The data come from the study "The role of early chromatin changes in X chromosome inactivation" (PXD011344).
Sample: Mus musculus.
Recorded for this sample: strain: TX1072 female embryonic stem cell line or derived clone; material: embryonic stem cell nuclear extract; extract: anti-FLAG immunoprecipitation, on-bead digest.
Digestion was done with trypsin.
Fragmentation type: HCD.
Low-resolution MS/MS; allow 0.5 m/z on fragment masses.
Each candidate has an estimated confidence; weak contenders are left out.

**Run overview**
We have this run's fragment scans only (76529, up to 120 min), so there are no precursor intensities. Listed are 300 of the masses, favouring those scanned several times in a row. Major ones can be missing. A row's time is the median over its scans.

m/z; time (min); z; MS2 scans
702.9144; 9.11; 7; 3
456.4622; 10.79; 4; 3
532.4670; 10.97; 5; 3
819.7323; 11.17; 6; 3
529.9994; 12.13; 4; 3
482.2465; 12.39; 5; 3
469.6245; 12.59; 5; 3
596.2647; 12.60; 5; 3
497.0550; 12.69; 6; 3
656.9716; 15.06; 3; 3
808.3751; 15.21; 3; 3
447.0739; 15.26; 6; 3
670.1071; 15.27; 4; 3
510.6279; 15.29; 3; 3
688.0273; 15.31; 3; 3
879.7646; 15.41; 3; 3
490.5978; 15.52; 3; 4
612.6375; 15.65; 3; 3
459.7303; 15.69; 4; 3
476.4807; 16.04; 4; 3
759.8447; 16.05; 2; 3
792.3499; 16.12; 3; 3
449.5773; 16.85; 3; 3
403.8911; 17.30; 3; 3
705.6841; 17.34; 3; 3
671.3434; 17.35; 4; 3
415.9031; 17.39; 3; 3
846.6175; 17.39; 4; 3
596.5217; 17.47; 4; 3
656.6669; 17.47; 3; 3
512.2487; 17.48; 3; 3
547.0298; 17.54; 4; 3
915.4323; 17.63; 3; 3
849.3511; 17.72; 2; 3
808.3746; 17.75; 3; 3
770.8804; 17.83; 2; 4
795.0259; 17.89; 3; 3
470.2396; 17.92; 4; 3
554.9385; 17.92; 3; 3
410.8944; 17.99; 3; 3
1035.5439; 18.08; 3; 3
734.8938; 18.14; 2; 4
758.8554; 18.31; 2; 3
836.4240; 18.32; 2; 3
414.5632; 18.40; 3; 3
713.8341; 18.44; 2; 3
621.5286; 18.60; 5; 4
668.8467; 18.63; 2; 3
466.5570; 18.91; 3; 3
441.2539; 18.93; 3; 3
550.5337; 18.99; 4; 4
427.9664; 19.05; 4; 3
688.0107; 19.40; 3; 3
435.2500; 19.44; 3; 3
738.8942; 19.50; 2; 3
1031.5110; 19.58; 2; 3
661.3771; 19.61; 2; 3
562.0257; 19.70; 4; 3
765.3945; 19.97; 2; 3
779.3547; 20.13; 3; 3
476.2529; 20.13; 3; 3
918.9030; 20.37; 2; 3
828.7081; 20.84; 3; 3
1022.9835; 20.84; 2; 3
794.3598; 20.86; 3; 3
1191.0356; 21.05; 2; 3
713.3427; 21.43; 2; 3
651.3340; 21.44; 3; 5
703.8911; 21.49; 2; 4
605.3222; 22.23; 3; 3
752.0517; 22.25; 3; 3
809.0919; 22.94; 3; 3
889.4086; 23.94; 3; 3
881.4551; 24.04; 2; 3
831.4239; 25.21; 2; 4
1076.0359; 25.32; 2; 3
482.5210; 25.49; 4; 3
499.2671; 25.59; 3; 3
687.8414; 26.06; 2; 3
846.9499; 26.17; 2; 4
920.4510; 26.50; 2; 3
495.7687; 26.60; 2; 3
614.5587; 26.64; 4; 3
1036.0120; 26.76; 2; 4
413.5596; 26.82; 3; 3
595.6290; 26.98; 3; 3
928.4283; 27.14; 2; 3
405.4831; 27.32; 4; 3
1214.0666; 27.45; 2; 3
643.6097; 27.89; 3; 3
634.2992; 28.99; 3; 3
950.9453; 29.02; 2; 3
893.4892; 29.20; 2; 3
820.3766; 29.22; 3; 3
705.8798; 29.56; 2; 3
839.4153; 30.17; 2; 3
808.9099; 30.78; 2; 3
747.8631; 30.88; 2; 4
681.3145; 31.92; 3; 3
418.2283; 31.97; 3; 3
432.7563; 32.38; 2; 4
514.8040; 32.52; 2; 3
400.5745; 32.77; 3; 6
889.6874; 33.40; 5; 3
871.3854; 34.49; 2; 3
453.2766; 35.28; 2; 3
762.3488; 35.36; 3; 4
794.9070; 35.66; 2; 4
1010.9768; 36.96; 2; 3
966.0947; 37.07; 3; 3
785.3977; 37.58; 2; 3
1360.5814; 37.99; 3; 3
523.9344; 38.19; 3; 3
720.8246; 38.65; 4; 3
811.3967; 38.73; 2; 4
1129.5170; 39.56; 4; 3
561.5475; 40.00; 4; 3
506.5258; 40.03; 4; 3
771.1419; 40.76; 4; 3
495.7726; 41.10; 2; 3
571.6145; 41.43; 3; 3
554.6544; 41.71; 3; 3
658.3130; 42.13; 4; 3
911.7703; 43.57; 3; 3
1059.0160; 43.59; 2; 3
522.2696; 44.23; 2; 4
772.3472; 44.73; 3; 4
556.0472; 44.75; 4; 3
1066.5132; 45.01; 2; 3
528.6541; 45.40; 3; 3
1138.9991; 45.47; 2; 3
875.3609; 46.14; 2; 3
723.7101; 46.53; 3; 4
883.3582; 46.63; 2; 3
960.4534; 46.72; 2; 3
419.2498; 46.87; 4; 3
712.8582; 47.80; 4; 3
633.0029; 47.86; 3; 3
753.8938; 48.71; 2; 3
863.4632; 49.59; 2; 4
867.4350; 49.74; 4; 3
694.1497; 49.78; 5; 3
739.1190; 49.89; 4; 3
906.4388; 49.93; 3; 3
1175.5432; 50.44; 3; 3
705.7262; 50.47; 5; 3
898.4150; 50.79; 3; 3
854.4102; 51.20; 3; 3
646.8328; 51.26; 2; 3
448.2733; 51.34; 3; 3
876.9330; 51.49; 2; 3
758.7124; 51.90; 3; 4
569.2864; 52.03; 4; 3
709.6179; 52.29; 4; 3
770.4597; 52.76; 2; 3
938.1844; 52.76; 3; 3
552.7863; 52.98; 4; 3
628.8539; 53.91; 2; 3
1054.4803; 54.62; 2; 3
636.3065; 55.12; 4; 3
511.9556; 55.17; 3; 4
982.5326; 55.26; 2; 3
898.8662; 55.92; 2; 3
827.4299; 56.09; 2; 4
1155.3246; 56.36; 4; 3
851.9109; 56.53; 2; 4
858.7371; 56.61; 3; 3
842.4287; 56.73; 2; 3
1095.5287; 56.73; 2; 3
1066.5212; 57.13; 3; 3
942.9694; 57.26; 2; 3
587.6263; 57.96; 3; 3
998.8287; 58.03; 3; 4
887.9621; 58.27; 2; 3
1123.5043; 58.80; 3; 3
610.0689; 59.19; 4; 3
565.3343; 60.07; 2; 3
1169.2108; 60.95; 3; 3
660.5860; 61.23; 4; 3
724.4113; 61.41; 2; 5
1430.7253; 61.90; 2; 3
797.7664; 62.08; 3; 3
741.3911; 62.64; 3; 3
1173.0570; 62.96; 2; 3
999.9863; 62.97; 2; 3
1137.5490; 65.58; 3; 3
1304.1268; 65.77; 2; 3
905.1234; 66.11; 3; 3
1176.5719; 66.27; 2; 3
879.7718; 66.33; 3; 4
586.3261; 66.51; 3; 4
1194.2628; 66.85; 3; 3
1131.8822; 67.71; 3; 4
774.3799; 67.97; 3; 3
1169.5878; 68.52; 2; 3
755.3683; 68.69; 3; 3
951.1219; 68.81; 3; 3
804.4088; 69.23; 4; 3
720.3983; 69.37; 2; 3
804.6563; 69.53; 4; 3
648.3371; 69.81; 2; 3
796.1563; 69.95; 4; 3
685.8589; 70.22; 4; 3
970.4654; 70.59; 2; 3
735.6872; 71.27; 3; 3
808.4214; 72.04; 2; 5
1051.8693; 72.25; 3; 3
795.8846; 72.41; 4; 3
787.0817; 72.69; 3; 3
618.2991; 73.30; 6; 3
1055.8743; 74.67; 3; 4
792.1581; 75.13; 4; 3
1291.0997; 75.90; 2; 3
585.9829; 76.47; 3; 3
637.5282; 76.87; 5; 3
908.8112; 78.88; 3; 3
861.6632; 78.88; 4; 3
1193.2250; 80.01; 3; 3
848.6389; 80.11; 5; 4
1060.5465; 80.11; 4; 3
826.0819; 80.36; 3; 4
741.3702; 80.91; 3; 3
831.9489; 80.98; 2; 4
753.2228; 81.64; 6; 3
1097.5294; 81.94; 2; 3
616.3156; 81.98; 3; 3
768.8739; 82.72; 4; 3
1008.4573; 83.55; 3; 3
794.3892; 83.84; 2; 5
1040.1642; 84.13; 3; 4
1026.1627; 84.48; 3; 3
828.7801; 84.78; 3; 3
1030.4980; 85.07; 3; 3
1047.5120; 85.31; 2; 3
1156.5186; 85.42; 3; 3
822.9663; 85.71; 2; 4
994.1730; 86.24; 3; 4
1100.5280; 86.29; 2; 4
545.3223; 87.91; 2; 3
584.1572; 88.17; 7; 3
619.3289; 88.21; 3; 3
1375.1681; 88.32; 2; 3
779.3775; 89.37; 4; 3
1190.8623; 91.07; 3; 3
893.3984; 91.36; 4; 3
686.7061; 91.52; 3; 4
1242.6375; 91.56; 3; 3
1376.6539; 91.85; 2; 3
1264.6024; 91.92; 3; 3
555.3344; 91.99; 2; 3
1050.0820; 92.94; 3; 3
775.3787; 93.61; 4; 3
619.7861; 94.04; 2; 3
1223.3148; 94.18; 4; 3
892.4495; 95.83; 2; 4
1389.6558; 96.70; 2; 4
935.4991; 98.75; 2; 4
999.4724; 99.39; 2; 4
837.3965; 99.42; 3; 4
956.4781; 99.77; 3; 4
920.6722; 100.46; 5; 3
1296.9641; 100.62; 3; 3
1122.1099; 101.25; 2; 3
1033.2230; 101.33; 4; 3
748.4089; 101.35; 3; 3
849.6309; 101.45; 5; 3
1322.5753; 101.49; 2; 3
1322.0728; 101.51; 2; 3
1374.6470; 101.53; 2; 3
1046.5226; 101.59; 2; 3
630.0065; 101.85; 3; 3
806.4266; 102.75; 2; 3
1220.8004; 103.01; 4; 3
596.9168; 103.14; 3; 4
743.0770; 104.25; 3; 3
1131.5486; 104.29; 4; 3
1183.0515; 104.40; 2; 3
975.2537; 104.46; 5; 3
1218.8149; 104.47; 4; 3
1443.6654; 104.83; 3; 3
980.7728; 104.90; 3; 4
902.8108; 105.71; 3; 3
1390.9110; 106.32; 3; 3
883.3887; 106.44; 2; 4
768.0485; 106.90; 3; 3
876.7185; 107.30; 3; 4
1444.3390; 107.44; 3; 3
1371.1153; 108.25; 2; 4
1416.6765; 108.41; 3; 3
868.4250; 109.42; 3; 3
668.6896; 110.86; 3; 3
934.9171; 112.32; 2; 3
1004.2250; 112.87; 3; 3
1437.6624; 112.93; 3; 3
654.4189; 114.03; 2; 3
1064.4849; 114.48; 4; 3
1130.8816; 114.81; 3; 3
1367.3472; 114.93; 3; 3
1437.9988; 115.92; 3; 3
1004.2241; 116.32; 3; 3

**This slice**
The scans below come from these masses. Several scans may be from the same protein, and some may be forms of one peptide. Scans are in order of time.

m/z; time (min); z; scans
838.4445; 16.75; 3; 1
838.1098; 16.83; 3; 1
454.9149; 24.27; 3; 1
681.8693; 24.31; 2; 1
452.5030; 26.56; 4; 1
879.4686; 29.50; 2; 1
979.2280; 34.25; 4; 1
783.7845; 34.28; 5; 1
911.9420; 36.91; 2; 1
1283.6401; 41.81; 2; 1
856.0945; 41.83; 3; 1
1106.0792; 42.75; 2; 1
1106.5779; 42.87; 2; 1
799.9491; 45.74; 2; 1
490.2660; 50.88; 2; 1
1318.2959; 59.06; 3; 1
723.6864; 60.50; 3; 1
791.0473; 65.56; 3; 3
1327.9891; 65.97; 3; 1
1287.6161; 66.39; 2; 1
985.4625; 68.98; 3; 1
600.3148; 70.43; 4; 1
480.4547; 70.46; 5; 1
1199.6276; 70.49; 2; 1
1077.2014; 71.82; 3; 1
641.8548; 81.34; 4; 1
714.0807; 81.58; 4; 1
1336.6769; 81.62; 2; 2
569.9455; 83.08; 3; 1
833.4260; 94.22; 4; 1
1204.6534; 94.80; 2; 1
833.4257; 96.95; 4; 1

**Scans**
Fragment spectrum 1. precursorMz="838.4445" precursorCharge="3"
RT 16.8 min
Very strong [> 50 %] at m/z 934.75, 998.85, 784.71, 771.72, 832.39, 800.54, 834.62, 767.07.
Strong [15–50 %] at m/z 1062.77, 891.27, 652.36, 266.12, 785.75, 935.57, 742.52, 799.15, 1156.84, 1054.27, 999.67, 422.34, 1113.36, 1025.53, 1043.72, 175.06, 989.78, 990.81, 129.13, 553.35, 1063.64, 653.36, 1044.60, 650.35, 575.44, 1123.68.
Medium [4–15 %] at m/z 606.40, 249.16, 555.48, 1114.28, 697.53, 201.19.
What it could be:
1. LSSTQQSLAEKETHLTNLRAER as its M+1 isotope	very likely, 95%
Peak annotations: y16 2+ (934.75), y17 2+ (998.85), y20 3+ (771.72), p-H2O 3+ (832.39), y21 3+ (800.54), y14 2+ (834.62), y18 2+ (1062.77), y15 2+ (891.27), y4 2+ (266.12), y19 3+ (742.52), y13 2+ (799.15), y20 2+ (1156.84), y19 2+ (1113.36), y1 (175.06), y17-H2O 2+ (989.78), y9 2+ (555.48), b2 (201.19)

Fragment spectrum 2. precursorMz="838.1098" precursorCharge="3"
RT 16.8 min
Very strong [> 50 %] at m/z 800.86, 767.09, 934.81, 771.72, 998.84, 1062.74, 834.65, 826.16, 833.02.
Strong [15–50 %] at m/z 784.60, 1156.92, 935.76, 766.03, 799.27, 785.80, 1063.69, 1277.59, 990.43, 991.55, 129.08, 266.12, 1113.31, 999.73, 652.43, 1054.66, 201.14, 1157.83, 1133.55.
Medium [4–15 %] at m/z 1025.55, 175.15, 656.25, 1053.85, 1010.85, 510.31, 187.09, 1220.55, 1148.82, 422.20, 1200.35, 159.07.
What it could be:
1. LSSTQQSLAEKETHLTNLRAER	very likely, 90%
Peak annotations: y21 3+ (800.86), y16 2+ or b17 2+ (934.81), y20 3+ (771.72), y17 2+ (998.84), y18 2+ (1062.74), y14 2+ (834.65), y20 2+ (1156.92), y13 2+ (799.27), y4 2+ (266.12), y19 2+ (1113.31), b2 (201.14), y1 (175.15), y18-H2O 2+ (1053.85), y21 2+ (1200.35)

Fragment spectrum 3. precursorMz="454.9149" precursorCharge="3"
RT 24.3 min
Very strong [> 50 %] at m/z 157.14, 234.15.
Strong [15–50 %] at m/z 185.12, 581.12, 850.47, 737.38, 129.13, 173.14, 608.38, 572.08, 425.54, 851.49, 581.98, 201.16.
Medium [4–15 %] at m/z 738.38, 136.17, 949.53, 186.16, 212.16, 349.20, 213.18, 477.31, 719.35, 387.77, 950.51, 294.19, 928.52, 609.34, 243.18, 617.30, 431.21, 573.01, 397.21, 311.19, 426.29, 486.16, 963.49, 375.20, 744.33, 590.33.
What it could be:
1. ALQTVIEMKDSK	near certain, 99%
Peak annotations: a2 (157.14), y2 (234.15), b2 (185.12), y7 (850.47), y6 (737.38), y1-H2O (129.13), y5 or b6-H2O (608.38), y7 13C (851.49), y6 13C (738.38), y8 (949.53), y3 (349.20), y4 (477.31), y6-H2O (719.35), y8 13C (950.51), y11 3+ (431.21), b4-NH3 (397.21)

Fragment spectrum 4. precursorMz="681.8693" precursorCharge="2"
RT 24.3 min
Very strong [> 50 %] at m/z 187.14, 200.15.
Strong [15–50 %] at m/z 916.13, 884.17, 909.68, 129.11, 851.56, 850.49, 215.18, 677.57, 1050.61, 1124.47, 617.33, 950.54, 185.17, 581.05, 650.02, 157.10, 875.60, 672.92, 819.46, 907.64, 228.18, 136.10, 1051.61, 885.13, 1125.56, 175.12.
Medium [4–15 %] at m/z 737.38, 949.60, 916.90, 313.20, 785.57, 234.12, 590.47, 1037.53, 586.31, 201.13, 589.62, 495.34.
The same neutral mass as scan 3, at another charge and at about the same time. Shared peaks include that scan's b2, y2, y6, y7 and y8.
What it could be:
1. ALQTVIEMKDSK	near certain, 99%
Peak annotations: y1-H2O (129.11), y7 (850.49), y9 (1050.61), b2 (185.17), y10-H2O 2+ (581.05), a2 (157.10), p-H2O 2+ (672.92), y9 13C (1051.61), y6 (737.38), y8 (949.60), b3 (313.20), y2 (234.12), b5-H2O (495.34)

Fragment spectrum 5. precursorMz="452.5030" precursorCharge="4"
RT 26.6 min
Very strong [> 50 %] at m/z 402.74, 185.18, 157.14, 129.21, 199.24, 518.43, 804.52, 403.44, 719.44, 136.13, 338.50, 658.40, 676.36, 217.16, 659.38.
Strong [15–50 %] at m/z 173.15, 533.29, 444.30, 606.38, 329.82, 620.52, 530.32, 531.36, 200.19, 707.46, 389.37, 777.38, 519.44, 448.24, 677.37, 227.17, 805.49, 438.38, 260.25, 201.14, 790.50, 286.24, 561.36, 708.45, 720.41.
What it could be:
1. LINDYVRKQTQGMIK	near certain, 99%
Peak annotations: a2 (199.24), y7 2+ (403.44), Imm-Y (136.13), y11 2+ (676.36), y4 (448.24), b2 (227.17), y2 (260.25)

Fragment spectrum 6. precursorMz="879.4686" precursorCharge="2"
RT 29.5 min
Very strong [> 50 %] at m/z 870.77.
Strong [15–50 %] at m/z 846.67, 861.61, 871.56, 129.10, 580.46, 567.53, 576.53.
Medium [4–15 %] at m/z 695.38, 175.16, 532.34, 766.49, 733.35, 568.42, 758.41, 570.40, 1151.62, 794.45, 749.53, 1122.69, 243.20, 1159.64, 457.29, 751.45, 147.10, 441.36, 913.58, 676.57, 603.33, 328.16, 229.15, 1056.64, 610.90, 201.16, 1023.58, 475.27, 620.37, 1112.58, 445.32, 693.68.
What it could be:
1. ELLKDVFPQNEGGRR	very likely, 90%
Peak annotations: p-H2O 2+ (870.77), y10 2+ (580.46), y1 (175.16), y13 2+ (758.41), y13-H2O 2+ (749.53), b2 (243.20), y10 (1159.64), y8 2+ (457.29), y8 (913.58), a3 (328.16), y4 (445.32)

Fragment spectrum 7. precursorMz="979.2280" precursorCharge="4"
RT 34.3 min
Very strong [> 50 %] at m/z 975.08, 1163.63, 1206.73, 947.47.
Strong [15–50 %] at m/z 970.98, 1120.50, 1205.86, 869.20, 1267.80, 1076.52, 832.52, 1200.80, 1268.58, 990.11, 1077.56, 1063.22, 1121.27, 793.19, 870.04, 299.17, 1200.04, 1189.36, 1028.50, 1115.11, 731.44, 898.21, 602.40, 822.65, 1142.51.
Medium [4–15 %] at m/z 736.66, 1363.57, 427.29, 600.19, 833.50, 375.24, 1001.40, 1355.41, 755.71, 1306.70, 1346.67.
What it could be:
1. IGQQEGDAISERPKPGEKVEELSSGTDEDTENLTVR	very likely, 90%
Peak annotations: p-H2O 4+ (975.08), y32 3+ (1163.63), y8 (947.47), y31 3+ (1120.50), y33 3+ (1205.86), y9 (1076.52), y7 or b16 2+ (832.52), b28 3+ (990.11), y9 13C (1077.56), y29 3+ (1063.22), b3 (299.17), b29 3+ (1028.50), y6 (731.44), y5 (602.40), b13-H2O (1363.57), b4 (427.29), y3 (375.24), b14 2+ (755.71), y24-H2O 2+ (1306.70)

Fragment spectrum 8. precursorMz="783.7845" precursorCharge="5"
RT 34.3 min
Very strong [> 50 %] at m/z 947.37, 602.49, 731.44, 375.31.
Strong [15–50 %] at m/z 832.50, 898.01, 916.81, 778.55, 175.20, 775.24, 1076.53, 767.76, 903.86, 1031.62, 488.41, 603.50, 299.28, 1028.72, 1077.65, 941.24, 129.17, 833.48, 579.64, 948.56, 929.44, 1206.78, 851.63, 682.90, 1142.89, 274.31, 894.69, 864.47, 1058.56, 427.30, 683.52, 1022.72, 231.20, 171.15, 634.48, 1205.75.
What it could be:
1. IGQQEGDAISERPKPGEKVEELSSGTDEDTENLTVR as its M+1 isotope	very likely, 90%
Peak annotations: y5 (602.49), y6 (731.44), y3 (375.31), y7 (832.50), y1 (175.20), y9 (1076.53), y4 (488.41), y5 13C (603.50), b3 (299.28), y9 13C (1077.65), y7 13C (833.48), y8-H2O or y25 3+ (929.44), b32 3+ (1142.89), y2 (274.31), y9-H2O (1058.56), b4 (427.30), b2 (171.15)

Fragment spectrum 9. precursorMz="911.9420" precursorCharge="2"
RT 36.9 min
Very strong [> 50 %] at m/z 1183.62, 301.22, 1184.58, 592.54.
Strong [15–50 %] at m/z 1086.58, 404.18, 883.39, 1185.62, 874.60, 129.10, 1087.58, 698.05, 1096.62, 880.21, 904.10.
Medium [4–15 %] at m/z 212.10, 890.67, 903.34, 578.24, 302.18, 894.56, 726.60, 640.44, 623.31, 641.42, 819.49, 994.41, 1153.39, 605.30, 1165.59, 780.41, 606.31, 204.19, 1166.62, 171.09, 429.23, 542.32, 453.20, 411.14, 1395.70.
What it could be:
1. GISNGPNPPDTQQLCPGK	near certain, 99%
Peak annotations: y11 (1183.62), y3 (301.22), y11 13C (1184.58), y11 2+ (592.54), y10 (1086.58), y4 (404.18), y17 2+ (883.39), y8 or y17-H2O 2+ (874.60), y1-H2O (129.10), y10 13C (1087.58), y13 2+ (698.05), y14 2+ (726.60), b7 (640.44), b7-NH3 (623.31), y11-H2O (1165.59), y2 (204.19), b2 (171.09), b5 (429.23), b5-H2O (411.14)

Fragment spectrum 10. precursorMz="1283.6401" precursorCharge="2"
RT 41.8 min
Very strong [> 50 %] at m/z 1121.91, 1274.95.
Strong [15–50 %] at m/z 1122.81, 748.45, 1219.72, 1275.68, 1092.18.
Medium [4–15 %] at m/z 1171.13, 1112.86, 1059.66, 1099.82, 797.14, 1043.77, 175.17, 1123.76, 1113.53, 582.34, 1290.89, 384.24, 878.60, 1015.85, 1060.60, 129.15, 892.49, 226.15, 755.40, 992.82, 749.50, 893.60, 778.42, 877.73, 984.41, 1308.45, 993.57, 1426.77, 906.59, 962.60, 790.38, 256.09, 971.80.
What it could be:
1. KPSAPTPVQAYGQSNYSTQTWVR	near certain, 99%
Peak annotations: p-H2O 2+ (1274.95), y22 2+ (1219.72), y19 2+ (1092.18), y21 2+ (1171.13), y18 2+ (1043.77), y1 (175.17), b6 (582.34), b4 (384.24), a9 (878.60), b2 (226.15), b8 (778.42), y12 (1426.77), b9 (906.59), y6 (790.38), y2-H2O (256.09)

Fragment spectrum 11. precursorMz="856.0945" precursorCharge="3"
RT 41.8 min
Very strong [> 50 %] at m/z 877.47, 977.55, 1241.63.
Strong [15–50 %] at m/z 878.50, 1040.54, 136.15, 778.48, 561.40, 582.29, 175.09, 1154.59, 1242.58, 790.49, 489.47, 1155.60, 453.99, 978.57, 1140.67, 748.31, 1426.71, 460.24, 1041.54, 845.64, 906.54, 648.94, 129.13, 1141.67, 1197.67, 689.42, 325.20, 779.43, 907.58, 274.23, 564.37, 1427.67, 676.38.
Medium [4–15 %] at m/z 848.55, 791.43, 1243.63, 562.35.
The same neutral mass as scan 10, at another charge and at about the same time. Recurring here: scan 10's b6, b8, b9, y1, y6 and y12.
What it could be:
1. KPSAPTPVQAYGQSNYSTQTWVR	near certain, 99%
Peak annotations: y7 (877.47), b10 (977.55), y10 (1241.63), y7 13C (878.50), y8 (1040.54), Imm-Y (136.15), b8 (778.48), y4 (561.40), b6 (582.29), y1 (175.09), y9 (1154.59), y10 13C (1242.58), y6 (790.49), b10 2+ (489.47), y9 13C (1155.60), b9 2+ (453.99), b10 13C (978.57), b11 (1140.67), y12 (1426.71), y3 (460.24), y8 13C (1041.54), b16 2+ (845.64), b9 (906.54), b11 13C (1141.67), b12 (1197.67), y5 (689.42), b8 13C (779.43), y2 (274.23), b6-H2O (564.37), y12 13C (1427.67), y11-H2O 2+ (676.38), y6 13C (791.43), y4 13C (562.35)

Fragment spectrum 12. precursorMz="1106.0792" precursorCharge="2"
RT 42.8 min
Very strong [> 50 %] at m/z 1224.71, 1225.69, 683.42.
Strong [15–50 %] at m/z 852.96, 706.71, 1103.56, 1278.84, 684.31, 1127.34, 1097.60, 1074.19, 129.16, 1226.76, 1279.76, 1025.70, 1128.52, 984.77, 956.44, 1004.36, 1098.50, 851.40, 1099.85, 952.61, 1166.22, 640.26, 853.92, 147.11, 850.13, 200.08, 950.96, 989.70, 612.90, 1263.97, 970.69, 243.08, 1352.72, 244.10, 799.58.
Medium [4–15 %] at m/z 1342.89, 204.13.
What it could be:
1. STVDNTGLAQPPPHIPVTPNR	very likely, 90%
Peak annotations: y11 (1224.71), y11 13C (1225.69), y6 (683.42), b13 (1278.84), y6 13C (684.31), y10 (1127.34), b13 13C (1279.76), y10 13C (1128.52), y11 2+ (612.90), y12 (1352.72)

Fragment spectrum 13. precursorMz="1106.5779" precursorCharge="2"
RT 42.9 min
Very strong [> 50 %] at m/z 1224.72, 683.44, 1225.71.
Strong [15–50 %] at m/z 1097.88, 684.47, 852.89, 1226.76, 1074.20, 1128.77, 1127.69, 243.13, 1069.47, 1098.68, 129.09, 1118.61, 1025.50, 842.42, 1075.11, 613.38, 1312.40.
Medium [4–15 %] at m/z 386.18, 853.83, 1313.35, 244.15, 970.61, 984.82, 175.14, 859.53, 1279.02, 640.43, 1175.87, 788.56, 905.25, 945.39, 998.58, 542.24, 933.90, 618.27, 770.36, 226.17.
What it could be:
1. STVDNTGLAQPPPHIPVTPNR as its M+1 isotope	very likely, 95%
Peak annotations: y11 (1224.72), y6 (683.44), y11 13C (1225.71), y6 13C (684.47), y10 (1127.69), b9-NH3 (842.42), y3 (386.18), b10-NH3 (970.61), y1 (175.14), b9 (859.53), b8 (788.56), y17 2+ (905.25), b6 (618.27), b8-H2O (770.36)

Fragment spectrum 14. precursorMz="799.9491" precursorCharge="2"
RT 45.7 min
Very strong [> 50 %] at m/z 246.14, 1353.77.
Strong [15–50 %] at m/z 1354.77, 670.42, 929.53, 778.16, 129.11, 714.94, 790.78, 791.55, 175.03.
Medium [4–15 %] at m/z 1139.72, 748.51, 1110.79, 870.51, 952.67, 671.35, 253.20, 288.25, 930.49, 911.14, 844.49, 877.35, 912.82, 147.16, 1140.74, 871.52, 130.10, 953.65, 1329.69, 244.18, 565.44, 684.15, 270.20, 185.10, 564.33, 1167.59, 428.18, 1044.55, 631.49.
What it could be:
1. IRLTADLSPGTIDAR	very likely, 90%
Peak annotations: y2 (246.14), b13 (1353.77), b13 13C (1354.77), b6 (670.42), y9 (929.53), p-H2O 2+ (790.78), y1 (175.03), b8 (870.51), b6 13C (671.35), b2-NH3 (253.20), y9 13C (930.49), b8 13C (871.52), y13 (1329.69), b2 (270.20), y10 (1044.55)

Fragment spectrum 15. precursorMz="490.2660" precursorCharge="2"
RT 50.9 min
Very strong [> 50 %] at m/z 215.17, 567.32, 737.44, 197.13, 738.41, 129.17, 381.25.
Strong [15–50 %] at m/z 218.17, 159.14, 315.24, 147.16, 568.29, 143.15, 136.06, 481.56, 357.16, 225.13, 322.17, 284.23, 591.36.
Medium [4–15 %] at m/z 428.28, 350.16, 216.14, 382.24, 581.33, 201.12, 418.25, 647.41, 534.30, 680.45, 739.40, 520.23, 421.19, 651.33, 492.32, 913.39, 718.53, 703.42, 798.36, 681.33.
What it could be:
1. EIGLWYAK	near certain, 98%
Peak annotations: a2 (215.17), y4 (567.32), y6 (737.44), y1-H2O (129.17), y3 (381.25), y2 (218.17), Imm-W (159.14), y1 (147.16), y4 13C (568.29), Imm-Y (136.06), p-H2O 2+ (481.56), b2-H2O (225.13), y4 2+ (284.23), y3 13C (382.24), b5-H2O (581.33), y2-NH3 (201.12), y5 (680.45), y5 13C (681.33)

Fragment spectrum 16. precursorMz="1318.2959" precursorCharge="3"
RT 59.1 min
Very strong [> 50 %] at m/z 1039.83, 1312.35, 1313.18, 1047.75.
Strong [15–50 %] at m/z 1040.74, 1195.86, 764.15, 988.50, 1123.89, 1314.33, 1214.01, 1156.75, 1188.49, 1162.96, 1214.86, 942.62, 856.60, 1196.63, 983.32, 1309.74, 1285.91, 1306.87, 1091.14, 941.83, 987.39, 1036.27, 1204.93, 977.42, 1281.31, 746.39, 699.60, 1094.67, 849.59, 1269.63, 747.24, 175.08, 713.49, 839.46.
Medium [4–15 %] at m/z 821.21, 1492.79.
What it could be:
1. FQDDRVTN(deam)GVHQEPNTGSSPGSPTLDIDQSIEQLNR	toss-up, 45%
2. FQDDRVTNGVHQEPNTGSSPGSPTLDIDQSIEQLNR as its M+1 isotope	long shot, 20%
3. FQDDRVTNGVHQEPN(deam)TGSSPGSPTLDIDQSIEQLNR	long shot, 5%
A deamidated peptide is hard to tell from a heavier isotope of the unmodified one.
Peak annotations (best match): b13 2+ (764.15), y23 2+ (1214.01), b22 2+ (1156.75), y33 3+ (1188.49), y17 2+ (941.83), y8 (987.39), b19 2+ (1036.27), b23 2+ or y23-H2O 2+ (1204.93), b8 (977.42), y1 (175.08)

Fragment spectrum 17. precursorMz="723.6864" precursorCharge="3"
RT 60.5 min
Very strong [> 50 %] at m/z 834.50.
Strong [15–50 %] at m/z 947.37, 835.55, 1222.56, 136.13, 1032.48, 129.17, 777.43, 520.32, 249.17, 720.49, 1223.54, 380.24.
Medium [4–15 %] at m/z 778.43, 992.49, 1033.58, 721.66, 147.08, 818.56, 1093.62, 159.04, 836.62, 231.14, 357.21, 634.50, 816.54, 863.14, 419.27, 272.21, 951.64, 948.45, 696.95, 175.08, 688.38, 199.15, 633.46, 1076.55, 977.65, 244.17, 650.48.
What it could be:
1. LYDDRAEETELGGSLTFPR	near certain, 99%
Peak annotations: y8 (834.50), y17 2+ (947.37), y8 13C (835.55), b10 (1222.56), Imm-Y (136.13), y7 (777.43), y4 (520.32), a2 (249.17), y6 (720.49), b10 13C (1223.54), b8 (992.49), b9 (1093.62), b15-H2O 2+ or y8-H2O (816.54), y3 (419.27), y2 (272.21), b12 2+ (696.95), y1 (175.08), y5 (633.46), y10 (1076.55)

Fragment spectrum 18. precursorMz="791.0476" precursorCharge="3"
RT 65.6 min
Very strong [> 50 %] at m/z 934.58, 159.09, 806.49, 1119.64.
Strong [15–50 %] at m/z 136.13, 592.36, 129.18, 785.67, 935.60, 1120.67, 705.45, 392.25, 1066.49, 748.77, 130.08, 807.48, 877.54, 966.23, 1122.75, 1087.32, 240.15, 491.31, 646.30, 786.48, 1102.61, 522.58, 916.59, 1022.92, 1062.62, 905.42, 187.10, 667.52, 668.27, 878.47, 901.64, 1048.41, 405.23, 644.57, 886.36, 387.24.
What it could be:
1. EAGFLCDCTVVIGEFQFKAHR as its M+1 isotope	very likely, 85%
Peak annotations: y9 (1119.64), y9 13C (1120.67), y18 3+ (705.45), b3-H2O (240.15), y9-NH3 (1102.61), y7-NH3 (916.59), y8 (1062.62), b4 (405.23), b4-H2O (387.24)

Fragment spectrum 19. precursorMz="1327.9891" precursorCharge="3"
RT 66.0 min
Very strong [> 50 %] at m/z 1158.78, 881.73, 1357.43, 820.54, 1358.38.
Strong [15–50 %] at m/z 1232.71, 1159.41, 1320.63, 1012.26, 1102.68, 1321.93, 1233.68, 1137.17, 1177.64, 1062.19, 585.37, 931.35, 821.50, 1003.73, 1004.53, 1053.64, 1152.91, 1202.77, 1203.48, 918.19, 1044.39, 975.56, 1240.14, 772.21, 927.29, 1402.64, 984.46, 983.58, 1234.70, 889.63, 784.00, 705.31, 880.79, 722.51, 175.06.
What it could be:
1. NRGTGFNQNNGTGSENFGLGVVPVSASPSSVEVHPVLEK	very likely, 90%
Peak annotations: y17 2+ (881.73), b23 2+ (1159.41), y12 (1320.63), b20 2+ (1012.26), p-H2O 3+ (1321.93), y5 (585.37), y18 2+ (931.35), b18-H2O 2+ (918.19), b18 2+ (927.29), y28-H2O 2+ (1402.64), b19 2+ (983.58), b17-H2O 2+ (889.63), y6-NH3 or y21-NH3 3+ (705.31), y6 (722.51)

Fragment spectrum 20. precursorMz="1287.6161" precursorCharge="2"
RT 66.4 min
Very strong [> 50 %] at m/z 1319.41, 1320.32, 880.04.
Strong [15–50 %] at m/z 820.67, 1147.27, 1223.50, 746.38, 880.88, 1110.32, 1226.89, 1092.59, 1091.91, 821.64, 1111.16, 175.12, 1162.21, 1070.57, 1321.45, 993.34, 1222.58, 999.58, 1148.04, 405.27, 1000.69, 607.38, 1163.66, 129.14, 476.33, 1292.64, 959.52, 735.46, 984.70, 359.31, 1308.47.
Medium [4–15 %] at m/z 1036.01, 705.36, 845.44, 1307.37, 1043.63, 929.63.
What it could be:
1. LYQAMQPVYTSGIYNVGSENPSR	very likely, 90%
Peak annotations: y7 (746.38), y1 (175.12), b3 (405.27), b5 (607.38), b4 (476.33), y12 (1292.64), y9 (959.52), b6 (735.46), y18 2+ (984.70), y3 (359.31), y8 (845.44)

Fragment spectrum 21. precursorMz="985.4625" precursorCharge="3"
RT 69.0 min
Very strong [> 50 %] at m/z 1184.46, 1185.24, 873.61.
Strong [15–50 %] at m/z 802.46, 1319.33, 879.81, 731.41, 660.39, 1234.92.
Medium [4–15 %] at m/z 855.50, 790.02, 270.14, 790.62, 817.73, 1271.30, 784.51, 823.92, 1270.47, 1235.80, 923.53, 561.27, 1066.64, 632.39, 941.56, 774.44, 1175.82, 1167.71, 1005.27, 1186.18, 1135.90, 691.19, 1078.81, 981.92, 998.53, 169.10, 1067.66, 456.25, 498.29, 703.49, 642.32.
What it could be:
1. ADMPATPNFQQVFASSCTVSSN(deam)GPGQRR	toss-up, 55%
2. ADMPATPNFQQVFASSCTVSSNGPGQRR as its M+1 isotope	long shot, 15%
3. ADMPATPN(deam)FQQVFASSCTVSSNGPGQRR	long shot, 5%
A deamidated peptide is hard to tell from a heavier isotope of the unmodified one.
Peak annotations (best match): y22 2+ (1184.46), y25 2+ (1319.33), y25 3+ (879.81), y23 2+ (1234.92), y8-NH3 (855.50), y22 3+ (790.02), y23 3+ (823.92), y24 2+ (1270.47), y26 3+ (923.53), y18 2+ (941.56), y21 2+ (1135.90), y20 2+ (1078.81), b19 2+ (998.53), b2-H2O (169.10), y4-H2O (498.29)

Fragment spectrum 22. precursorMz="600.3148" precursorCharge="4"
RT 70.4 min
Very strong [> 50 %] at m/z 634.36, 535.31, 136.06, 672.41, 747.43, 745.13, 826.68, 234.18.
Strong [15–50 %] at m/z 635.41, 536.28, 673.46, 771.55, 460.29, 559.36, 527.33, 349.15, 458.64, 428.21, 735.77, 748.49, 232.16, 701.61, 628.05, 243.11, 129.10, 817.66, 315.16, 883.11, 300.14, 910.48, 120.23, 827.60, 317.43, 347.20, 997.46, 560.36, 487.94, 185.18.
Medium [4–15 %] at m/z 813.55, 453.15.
What it could be:
1. KETFHGLKELAFSYLVWDSK	near certain, 99%
Peak annotations: y5 (634.36), y4 (535.31), Imm-Y (136.06), a6 (672.41), y6 (747.43), b13 2+ (745.13), b14 2+ (826.68), y2 (234.18), y5 13C (635.41), y3 (349.15), y6 13C (748.49), b12 2+ (701.61), b11 2+ (628.05), y1-H2O (129.10), b14-H2O 2+ (817.66), b15 2+ (883.11), y7 (910.48), Imm-F (120.23), y8 (997.46), b7 (813.55)

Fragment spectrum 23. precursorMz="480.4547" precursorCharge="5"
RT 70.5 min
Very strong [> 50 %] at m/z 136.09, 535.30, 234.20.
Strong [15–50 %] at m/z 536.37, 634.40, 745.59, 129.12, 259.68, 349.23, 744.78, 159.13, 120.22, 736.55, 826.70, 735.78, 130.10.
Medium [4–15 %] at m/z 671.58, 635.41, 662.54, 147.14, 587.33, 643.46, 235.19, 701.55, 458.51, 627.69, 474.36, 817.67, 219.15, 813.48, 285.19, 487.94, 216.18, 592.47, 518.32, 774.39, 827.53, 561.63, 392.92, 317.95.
The same neutral mass as scan 22, in a different charge state and at about the same time. The peaks in common include scan 22's b7, b12 2+, b14 2+, y2, y3, y4 and y5.
What it could be:
1. KETFHGLKELAFSYLVWDSK	near certain, 99%
Peak annotations: Imm-Y (136.09), y4 (535.30), y2 (234.20), y4 13C (536.37), y5 (634.40), y1-H2O (129.12), y3 (349.23), Imm-W (159.13), Imm-F (120.22), b14 2+ (826.70), y5 13C (635.41), y1 (147.14), b5 (643.46), b12 2+ (701.55), b14-H2O 2+ (817.67), b7 (813.48), y2-H2O (216.18), b10 2+ (592.47), y4-NH3 (518.32), y5 2+ (317.95)

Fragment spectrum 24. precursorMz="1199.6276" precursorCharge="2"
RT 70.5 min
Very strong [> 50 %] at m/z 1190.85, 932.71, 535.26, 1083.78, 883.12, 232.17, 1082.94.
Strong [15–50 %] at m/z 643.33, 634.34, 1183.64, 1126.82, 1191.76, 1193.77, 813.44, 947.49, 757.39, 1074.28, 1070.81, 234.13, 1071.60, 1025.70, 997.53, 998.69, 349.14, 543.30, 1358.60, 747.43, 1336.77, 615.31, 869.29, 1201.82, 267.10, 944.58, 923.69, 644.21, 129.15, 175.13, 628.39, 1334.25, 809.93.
Same neutral mass as scan 23, in a different charge state and at about the same time. Shared peaks include scan 23's b5, b7, y2, y3, y4 and y5.
What it could be:
1. KETFHGLKELAFSYLVWDSK	near certain, 99%
Peak annotations: p-H2O 2+ (1190.85), b16 2+ (932.71), y4 (535.26), b15 2+ (883.12), b5 (643.33), y5 (634.34), b10 (1183.64), b19 2+ or y19-H2O 2+ (1126.82), b7 (813.44), y16 2+ (947.49), y2 (234.13), b17 2+ (1025.70), y8 (997.53), y3 (349.14), y6 (747.43), a5 (615.31), b16-H2O 2+ or b8-H2O (923.69), b5 13C (644.21), y1-H2O (129.15)

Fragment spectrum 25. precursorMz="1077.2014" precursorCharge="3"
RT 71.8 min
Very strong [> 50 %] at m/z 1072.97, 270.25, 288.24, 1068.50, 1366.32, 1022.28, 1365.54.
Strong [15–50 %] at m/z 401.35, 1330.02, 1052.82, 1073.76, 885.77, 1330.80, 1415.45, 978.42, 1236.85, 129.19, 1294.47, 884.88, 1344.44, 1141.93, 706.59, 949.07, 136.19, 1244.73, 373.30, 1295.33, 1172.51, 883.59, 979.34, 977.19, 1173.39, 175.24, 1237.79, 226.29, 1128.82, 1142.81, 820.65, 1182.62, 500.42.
What it could be: unassigned

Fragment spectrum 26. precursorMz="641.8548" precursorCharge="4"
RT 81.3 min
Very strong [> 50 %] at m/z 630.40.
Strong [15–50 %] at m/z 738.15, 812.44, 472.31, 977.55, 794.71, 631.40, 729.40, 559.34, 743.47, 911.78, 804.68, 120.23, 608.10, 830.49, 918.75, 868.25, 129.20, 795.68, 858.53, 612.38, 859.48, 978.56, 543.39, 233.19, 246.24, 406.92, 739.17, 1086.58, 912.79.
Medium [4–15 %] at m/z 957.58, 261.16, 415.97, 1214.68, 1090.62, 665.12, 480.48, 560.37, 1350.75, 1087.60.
What it could be:
1. RIASDSLSFLFIKEVEVASPEVK	near certain, 99%
Peak annotations: y6 or b6 (630.40), y13 2+ (738.15), b8-H2O (812.44), y4 (472.31), b9 (977.55), y14 2+ (794.71), y7 (729.40), y5 (559.34), b7 (743.47), y16 2+ (911.78), b14 2+ (804.68), Imm-F (120.23), y11 2+ or y16 3+ (608.10), b8 (830.49), b16 2+ (918.75), y15 2+ (868.25), a1 (129.20), y8 (858.53), b6-H2O or y6-H2O (612.38), b9 13C (978.56), b5 (543.39), y2 (246.24), y10 (1086.58), y9 (957.58), b8 2+ (415.97), y11 (1214.68), b10 (1090.62), b9-H2O 2+ (480.48), y5 13C (560.37), b12 (1350.75), y10 13C (1087.60)

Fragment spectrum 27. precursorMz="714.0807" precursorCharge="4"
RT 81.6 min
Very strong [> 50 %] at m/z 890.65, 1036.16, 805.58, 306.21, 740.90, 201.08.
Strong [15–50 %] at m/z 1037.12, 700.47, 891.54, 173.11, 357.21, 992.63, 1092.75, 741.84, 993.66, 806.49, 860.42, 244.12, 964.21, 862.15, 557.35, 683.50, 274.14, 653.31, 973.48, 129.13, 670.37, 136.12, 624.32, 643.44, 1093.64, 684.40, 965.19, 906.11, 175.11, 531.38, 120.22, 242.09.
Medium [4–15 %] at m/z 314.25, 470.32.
What it could be:
1. AELDQLLSGFGLEDSASSHKDMTDMR	near certain, 99%
Peak annotations: y16 2+ (890.65), y19 2+ (1036.16), y14 2+ (805.58), y2 (306.21), y13 2+ (740.90), b2 (201.08), a2 (173.11), y18 2+ (992.63), y20 2+ (1092.75), y17 2+ (964.21), y15 2+ (862.15), b5 (557.35), y12 2+ (683.50), y5 (653.31), b6 (670.37), y1 (175.11), Imm-F (120.22), b3 (314.25)

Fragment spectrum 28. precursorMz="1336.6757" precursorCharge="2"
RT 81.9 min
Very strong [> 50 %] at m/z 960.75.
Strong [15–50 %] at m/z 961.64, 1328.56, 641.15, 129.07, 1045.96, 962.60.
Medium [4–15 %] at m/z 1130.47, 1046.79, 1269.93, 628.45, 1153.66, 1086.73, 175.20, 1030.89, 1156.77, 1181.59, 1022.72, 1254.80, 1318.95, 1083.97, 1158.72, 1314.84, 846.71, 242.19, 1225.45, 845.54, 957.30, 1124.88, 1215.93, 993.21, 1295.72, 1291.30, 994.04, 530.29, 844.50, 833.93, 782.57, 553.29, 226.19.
What it could be: no confident match

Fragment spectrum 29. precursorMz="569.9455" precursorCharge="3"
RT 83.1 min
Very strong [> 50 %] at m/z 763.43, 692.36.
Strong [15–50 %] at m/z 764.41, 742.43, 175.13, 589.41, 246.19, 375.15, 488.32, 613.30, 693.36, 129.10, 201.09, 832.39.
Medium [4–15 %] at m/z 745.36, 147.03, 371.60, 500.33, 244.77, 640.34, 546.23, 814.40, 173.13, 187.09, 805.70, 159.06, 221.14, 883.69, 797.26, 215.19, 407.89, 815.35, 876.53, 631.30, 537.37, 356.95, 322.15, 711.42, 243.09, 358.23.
What it could be:
1. SSLDDLNSLACTIEAR	near certain, 99%
Peak annotations: y7 (763.43), y6 (692.36), y7 13C (764.41), y1 or b2 (175.13), y5 (589.41), y2 (246.19), y3 (375.15), y4 (488.32), b6-H2O (613.30), y6 13C (693.36), b8 (832.39), b7 (745.36), a2 (147.03), y4 2+ (244.77), b8-H2O (814.40), b8-H2O 2+ (407.89), y8 (876.53), b6 (631.30), y3-NH3 (358.23)

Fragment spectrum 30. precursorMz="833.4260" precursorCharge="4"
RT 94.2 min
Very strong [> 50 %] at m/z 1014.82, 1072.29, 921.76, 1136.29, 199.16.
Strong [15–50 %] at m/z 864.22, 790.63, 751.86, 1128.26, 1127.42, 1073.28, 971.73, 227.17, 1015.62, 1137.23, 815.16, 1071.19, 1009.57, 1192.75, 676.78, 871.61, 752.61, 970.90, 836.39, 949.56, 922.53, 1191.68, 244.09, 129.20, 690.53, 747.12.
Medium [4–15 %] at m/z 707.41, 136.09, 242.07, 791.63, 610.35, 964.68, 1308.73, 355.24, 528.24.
What it could be:
1. IVKPNGEKPDEFESGISQALLELEMNSDLK	very likely, 90%
Peak annotations: b21 3+ (751.86), b21 2+ or y20 2+ (1127.42), b19 3+ (676.78), y7 (836.39), y8 (949.56), y10 or b22 2+ (1191.68), y1-H2O (129.20), y6 (707.41), y2-H2O (242.07), b17 3+ (610.35)

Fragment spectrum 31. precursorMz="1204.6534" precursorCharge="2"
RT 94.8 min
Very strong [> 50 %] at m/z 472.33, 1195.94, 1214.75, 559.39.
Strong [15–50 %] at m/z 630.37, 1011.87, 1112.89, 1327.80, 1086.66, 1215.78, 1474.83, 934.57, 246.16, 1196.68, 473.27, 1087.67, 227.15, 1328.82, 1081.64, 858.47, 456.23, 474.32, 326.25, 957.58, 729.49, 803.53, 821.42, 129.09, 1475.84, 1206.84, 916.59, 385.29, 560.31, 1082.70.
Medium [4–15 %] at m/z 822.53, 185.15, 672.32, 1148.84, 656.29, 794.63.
Against scan 26, the neutral mass is about 156.10 Da lighter. Shared peaks include that scan's y4, y5, y7, y8, y9, y10, y11 and y14 2+. Moved by the same mass: scan 26's b9 to 821.42 (b8 here), b10 to 934.57 (b9 here).
What it could be:
1. IASDSLSFLFIKEVEVASPEVK	near certain, 99%
Peak annotations: y4 (472.33), p-H2O 2+ (1195.94), y11 (1214.75), y5 (559.39), y6 (630.37), y18 2+ (1011.87), y20 2+ (1112.89), y12 (1327.80), y10 (1086.66), y11 13C (1215.78), y13 (1474.83), b9 (934.57), y2 (246.16), y4 13C (473.27), y10 13C (1087.67), y12 13C (1328.82), b10 (1081.64), y8 (858.47), b5-H2O (456.23), b5 (474.32), y9 (957.58), y7 (729.49), b8-H2O (803.53), b8 (821.42), y1-H2O (129.09), y13 13C (1475.84), b9-H2O (916.59), y5 13C (560.31), b10 13C (1082.70), b2 (185.15), b7-H2O (656.29), y14 2+ (794.63)

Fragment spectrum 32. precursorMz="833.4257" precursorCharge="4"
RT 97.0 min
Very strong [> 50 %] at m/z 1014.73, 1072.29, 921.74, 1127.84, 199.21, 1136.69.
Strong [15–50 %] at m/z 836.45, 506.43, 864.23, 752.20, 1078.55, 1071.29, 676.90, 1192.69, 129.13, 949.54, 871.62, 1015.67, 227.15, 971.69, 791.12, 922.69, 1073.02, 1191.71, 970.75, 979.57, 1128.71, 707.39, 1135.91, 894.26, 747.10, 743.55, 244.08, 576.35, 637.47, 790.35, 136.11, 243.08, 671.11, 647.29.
Same precursor as scan 30, but 3 min later. Shared peaks include that scan's y6, y7 and y8.
What it could be:
1. IVKPNGEKPDEFESGISQALLELEMNSDLK	very likely, 90%
Peak annotations: y7 (836.45), y9 (1078.55), y1-H2O (129.13), y8 (949.54), y10 or b22 2+ (1191.71), y6 (707.39), y5 (576.35)

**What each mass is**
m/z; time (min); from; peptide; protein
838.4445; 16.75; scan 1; LSSTQQSLAEKETHLTNLRAER as its M+1 isotope; Erc1
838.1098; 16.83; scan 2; LSSTQQSLAEKETHLTNLRAER; Erc1
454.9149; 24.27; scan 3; ALQTVIEMKDSK; Erc1
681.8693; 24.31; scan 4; ALQTVIEMKDSK; Erc1
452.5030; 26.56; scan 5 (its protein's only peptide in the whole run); LINDYVRKQTQGMIK; Serpina3n (rests on one peptide)
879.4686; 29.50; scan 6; ELLKDVFPQNEGGRR; L1td1
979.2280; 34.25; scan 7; IGQQEGDAISERPKPGEKVEELSSGTDEDTENLTVR; L1td1
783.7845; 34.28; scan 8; IGQQEGDAISERPKPGEKVEELSSGTDEDTENLTVR as its M+1 isotope; L1td1
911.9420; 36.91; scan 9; GISNGPNPPDTQQLCPGK; Tns3
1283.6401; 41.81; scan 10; KPSAPTPVQAYGQSNYSTQTWVR; Tns3
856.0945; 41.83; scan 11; KPSAPTPVQAYGQSNYSTQTWVR; Tns3
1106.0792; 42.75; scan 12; STVDNTGLAQPPPHIPVTPNR; Tns3
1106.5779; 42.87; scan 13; STVDNTGLAQPPPHIPVTPNR as its M+1 isotope; Tns3
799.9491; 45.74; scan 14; IRLTADLSPGTIDAR; L1td1
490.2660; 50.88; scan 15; EIGLWYAK; Dhx36
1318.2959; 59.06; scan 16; FQDDRVTN(deam)GVHQEPNTGSSPGSPTLDIDQSIEQLNR (only a guess); Tns3, if the peptide is right
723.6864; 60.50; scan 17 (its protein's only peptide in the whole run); LYDDRAEETELGGSLTFPR; Kif24 (rests on one peptide)
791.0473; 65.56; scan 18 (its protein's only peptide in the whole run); EAGFLCDCTVVIGEFQFKAHR as its M+1 isotope; Mynn (rests on one peptide)
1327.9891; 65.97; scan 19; NRGTGFNQNNGTGSENFGLGVVPVSASPSSVEVHPVLEK; Ythdf3
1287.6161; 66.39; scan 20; LYQAMQPVYTSGIYNVGSENPSR; Tns3
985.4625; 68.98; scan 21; ADMPATPNFQQVFASSCTVSSN(deam)GPGQRR (uncertain); Tns3, if the peptide is right
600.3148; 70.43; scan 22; KETFHGLKELAFSYLVWDSK; L1td1
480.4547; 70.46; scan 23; KETFHGLKELAFSYLVWDSK; L1td1
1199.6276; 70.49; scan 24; KETFHGLKELAFSYLVWDSK; L1td1
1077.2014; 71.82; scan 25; unassigned; -
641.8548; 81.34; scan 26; RIASDSLSFLFIKEVEVASPEVK; L1td1
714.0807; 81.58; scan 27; AELDQLLSGFGLEDSASSHKDMTDMR; Tns3
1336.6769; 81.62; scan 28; unassigned; -
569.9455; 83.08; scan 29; SSLDDLNSLACTIEAR; L1td1
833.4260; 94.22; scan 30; IVKPNGEKPDEFESGISQALLELEMNSDLK; Rps7
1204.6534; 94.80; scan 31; IASDSLSFLFIKEVEVASPEVK; L1td1
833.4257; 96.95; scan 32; IVKPNGEKPDEFESGISQALLELEMNSDLK; Rps7

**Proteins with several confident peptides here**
- Scans 1, 2, 3 and 4: 2 peptides of ELKS/Rab6-interacting/CAST family member 1 (Erc1, Q99MI1). These scans cover residues 379-390 and 899-920 of its 1120 residues.
- Scans 6, 7, 8, 14, 22, 23, 24, 26, 29 and 31: 7 peptides of LINE-1 type transposase domain-containing protein 1 (L1td1, Q587J6). These scans cover residues 87-122, 271-285, 305-327, 424-443, 566-581 and 708-722 of its 782 residues.
- Scans 9, 10, 11, 12, 13, 20 and 27: 5 peptides of Tensin-3 (Tns3, Q5SSZ5). These scans cover residues 203-225, 423-448, 569-591, 615-635 and 646-663 of its 1440 residues. Scans 16 and 21 may belong here too.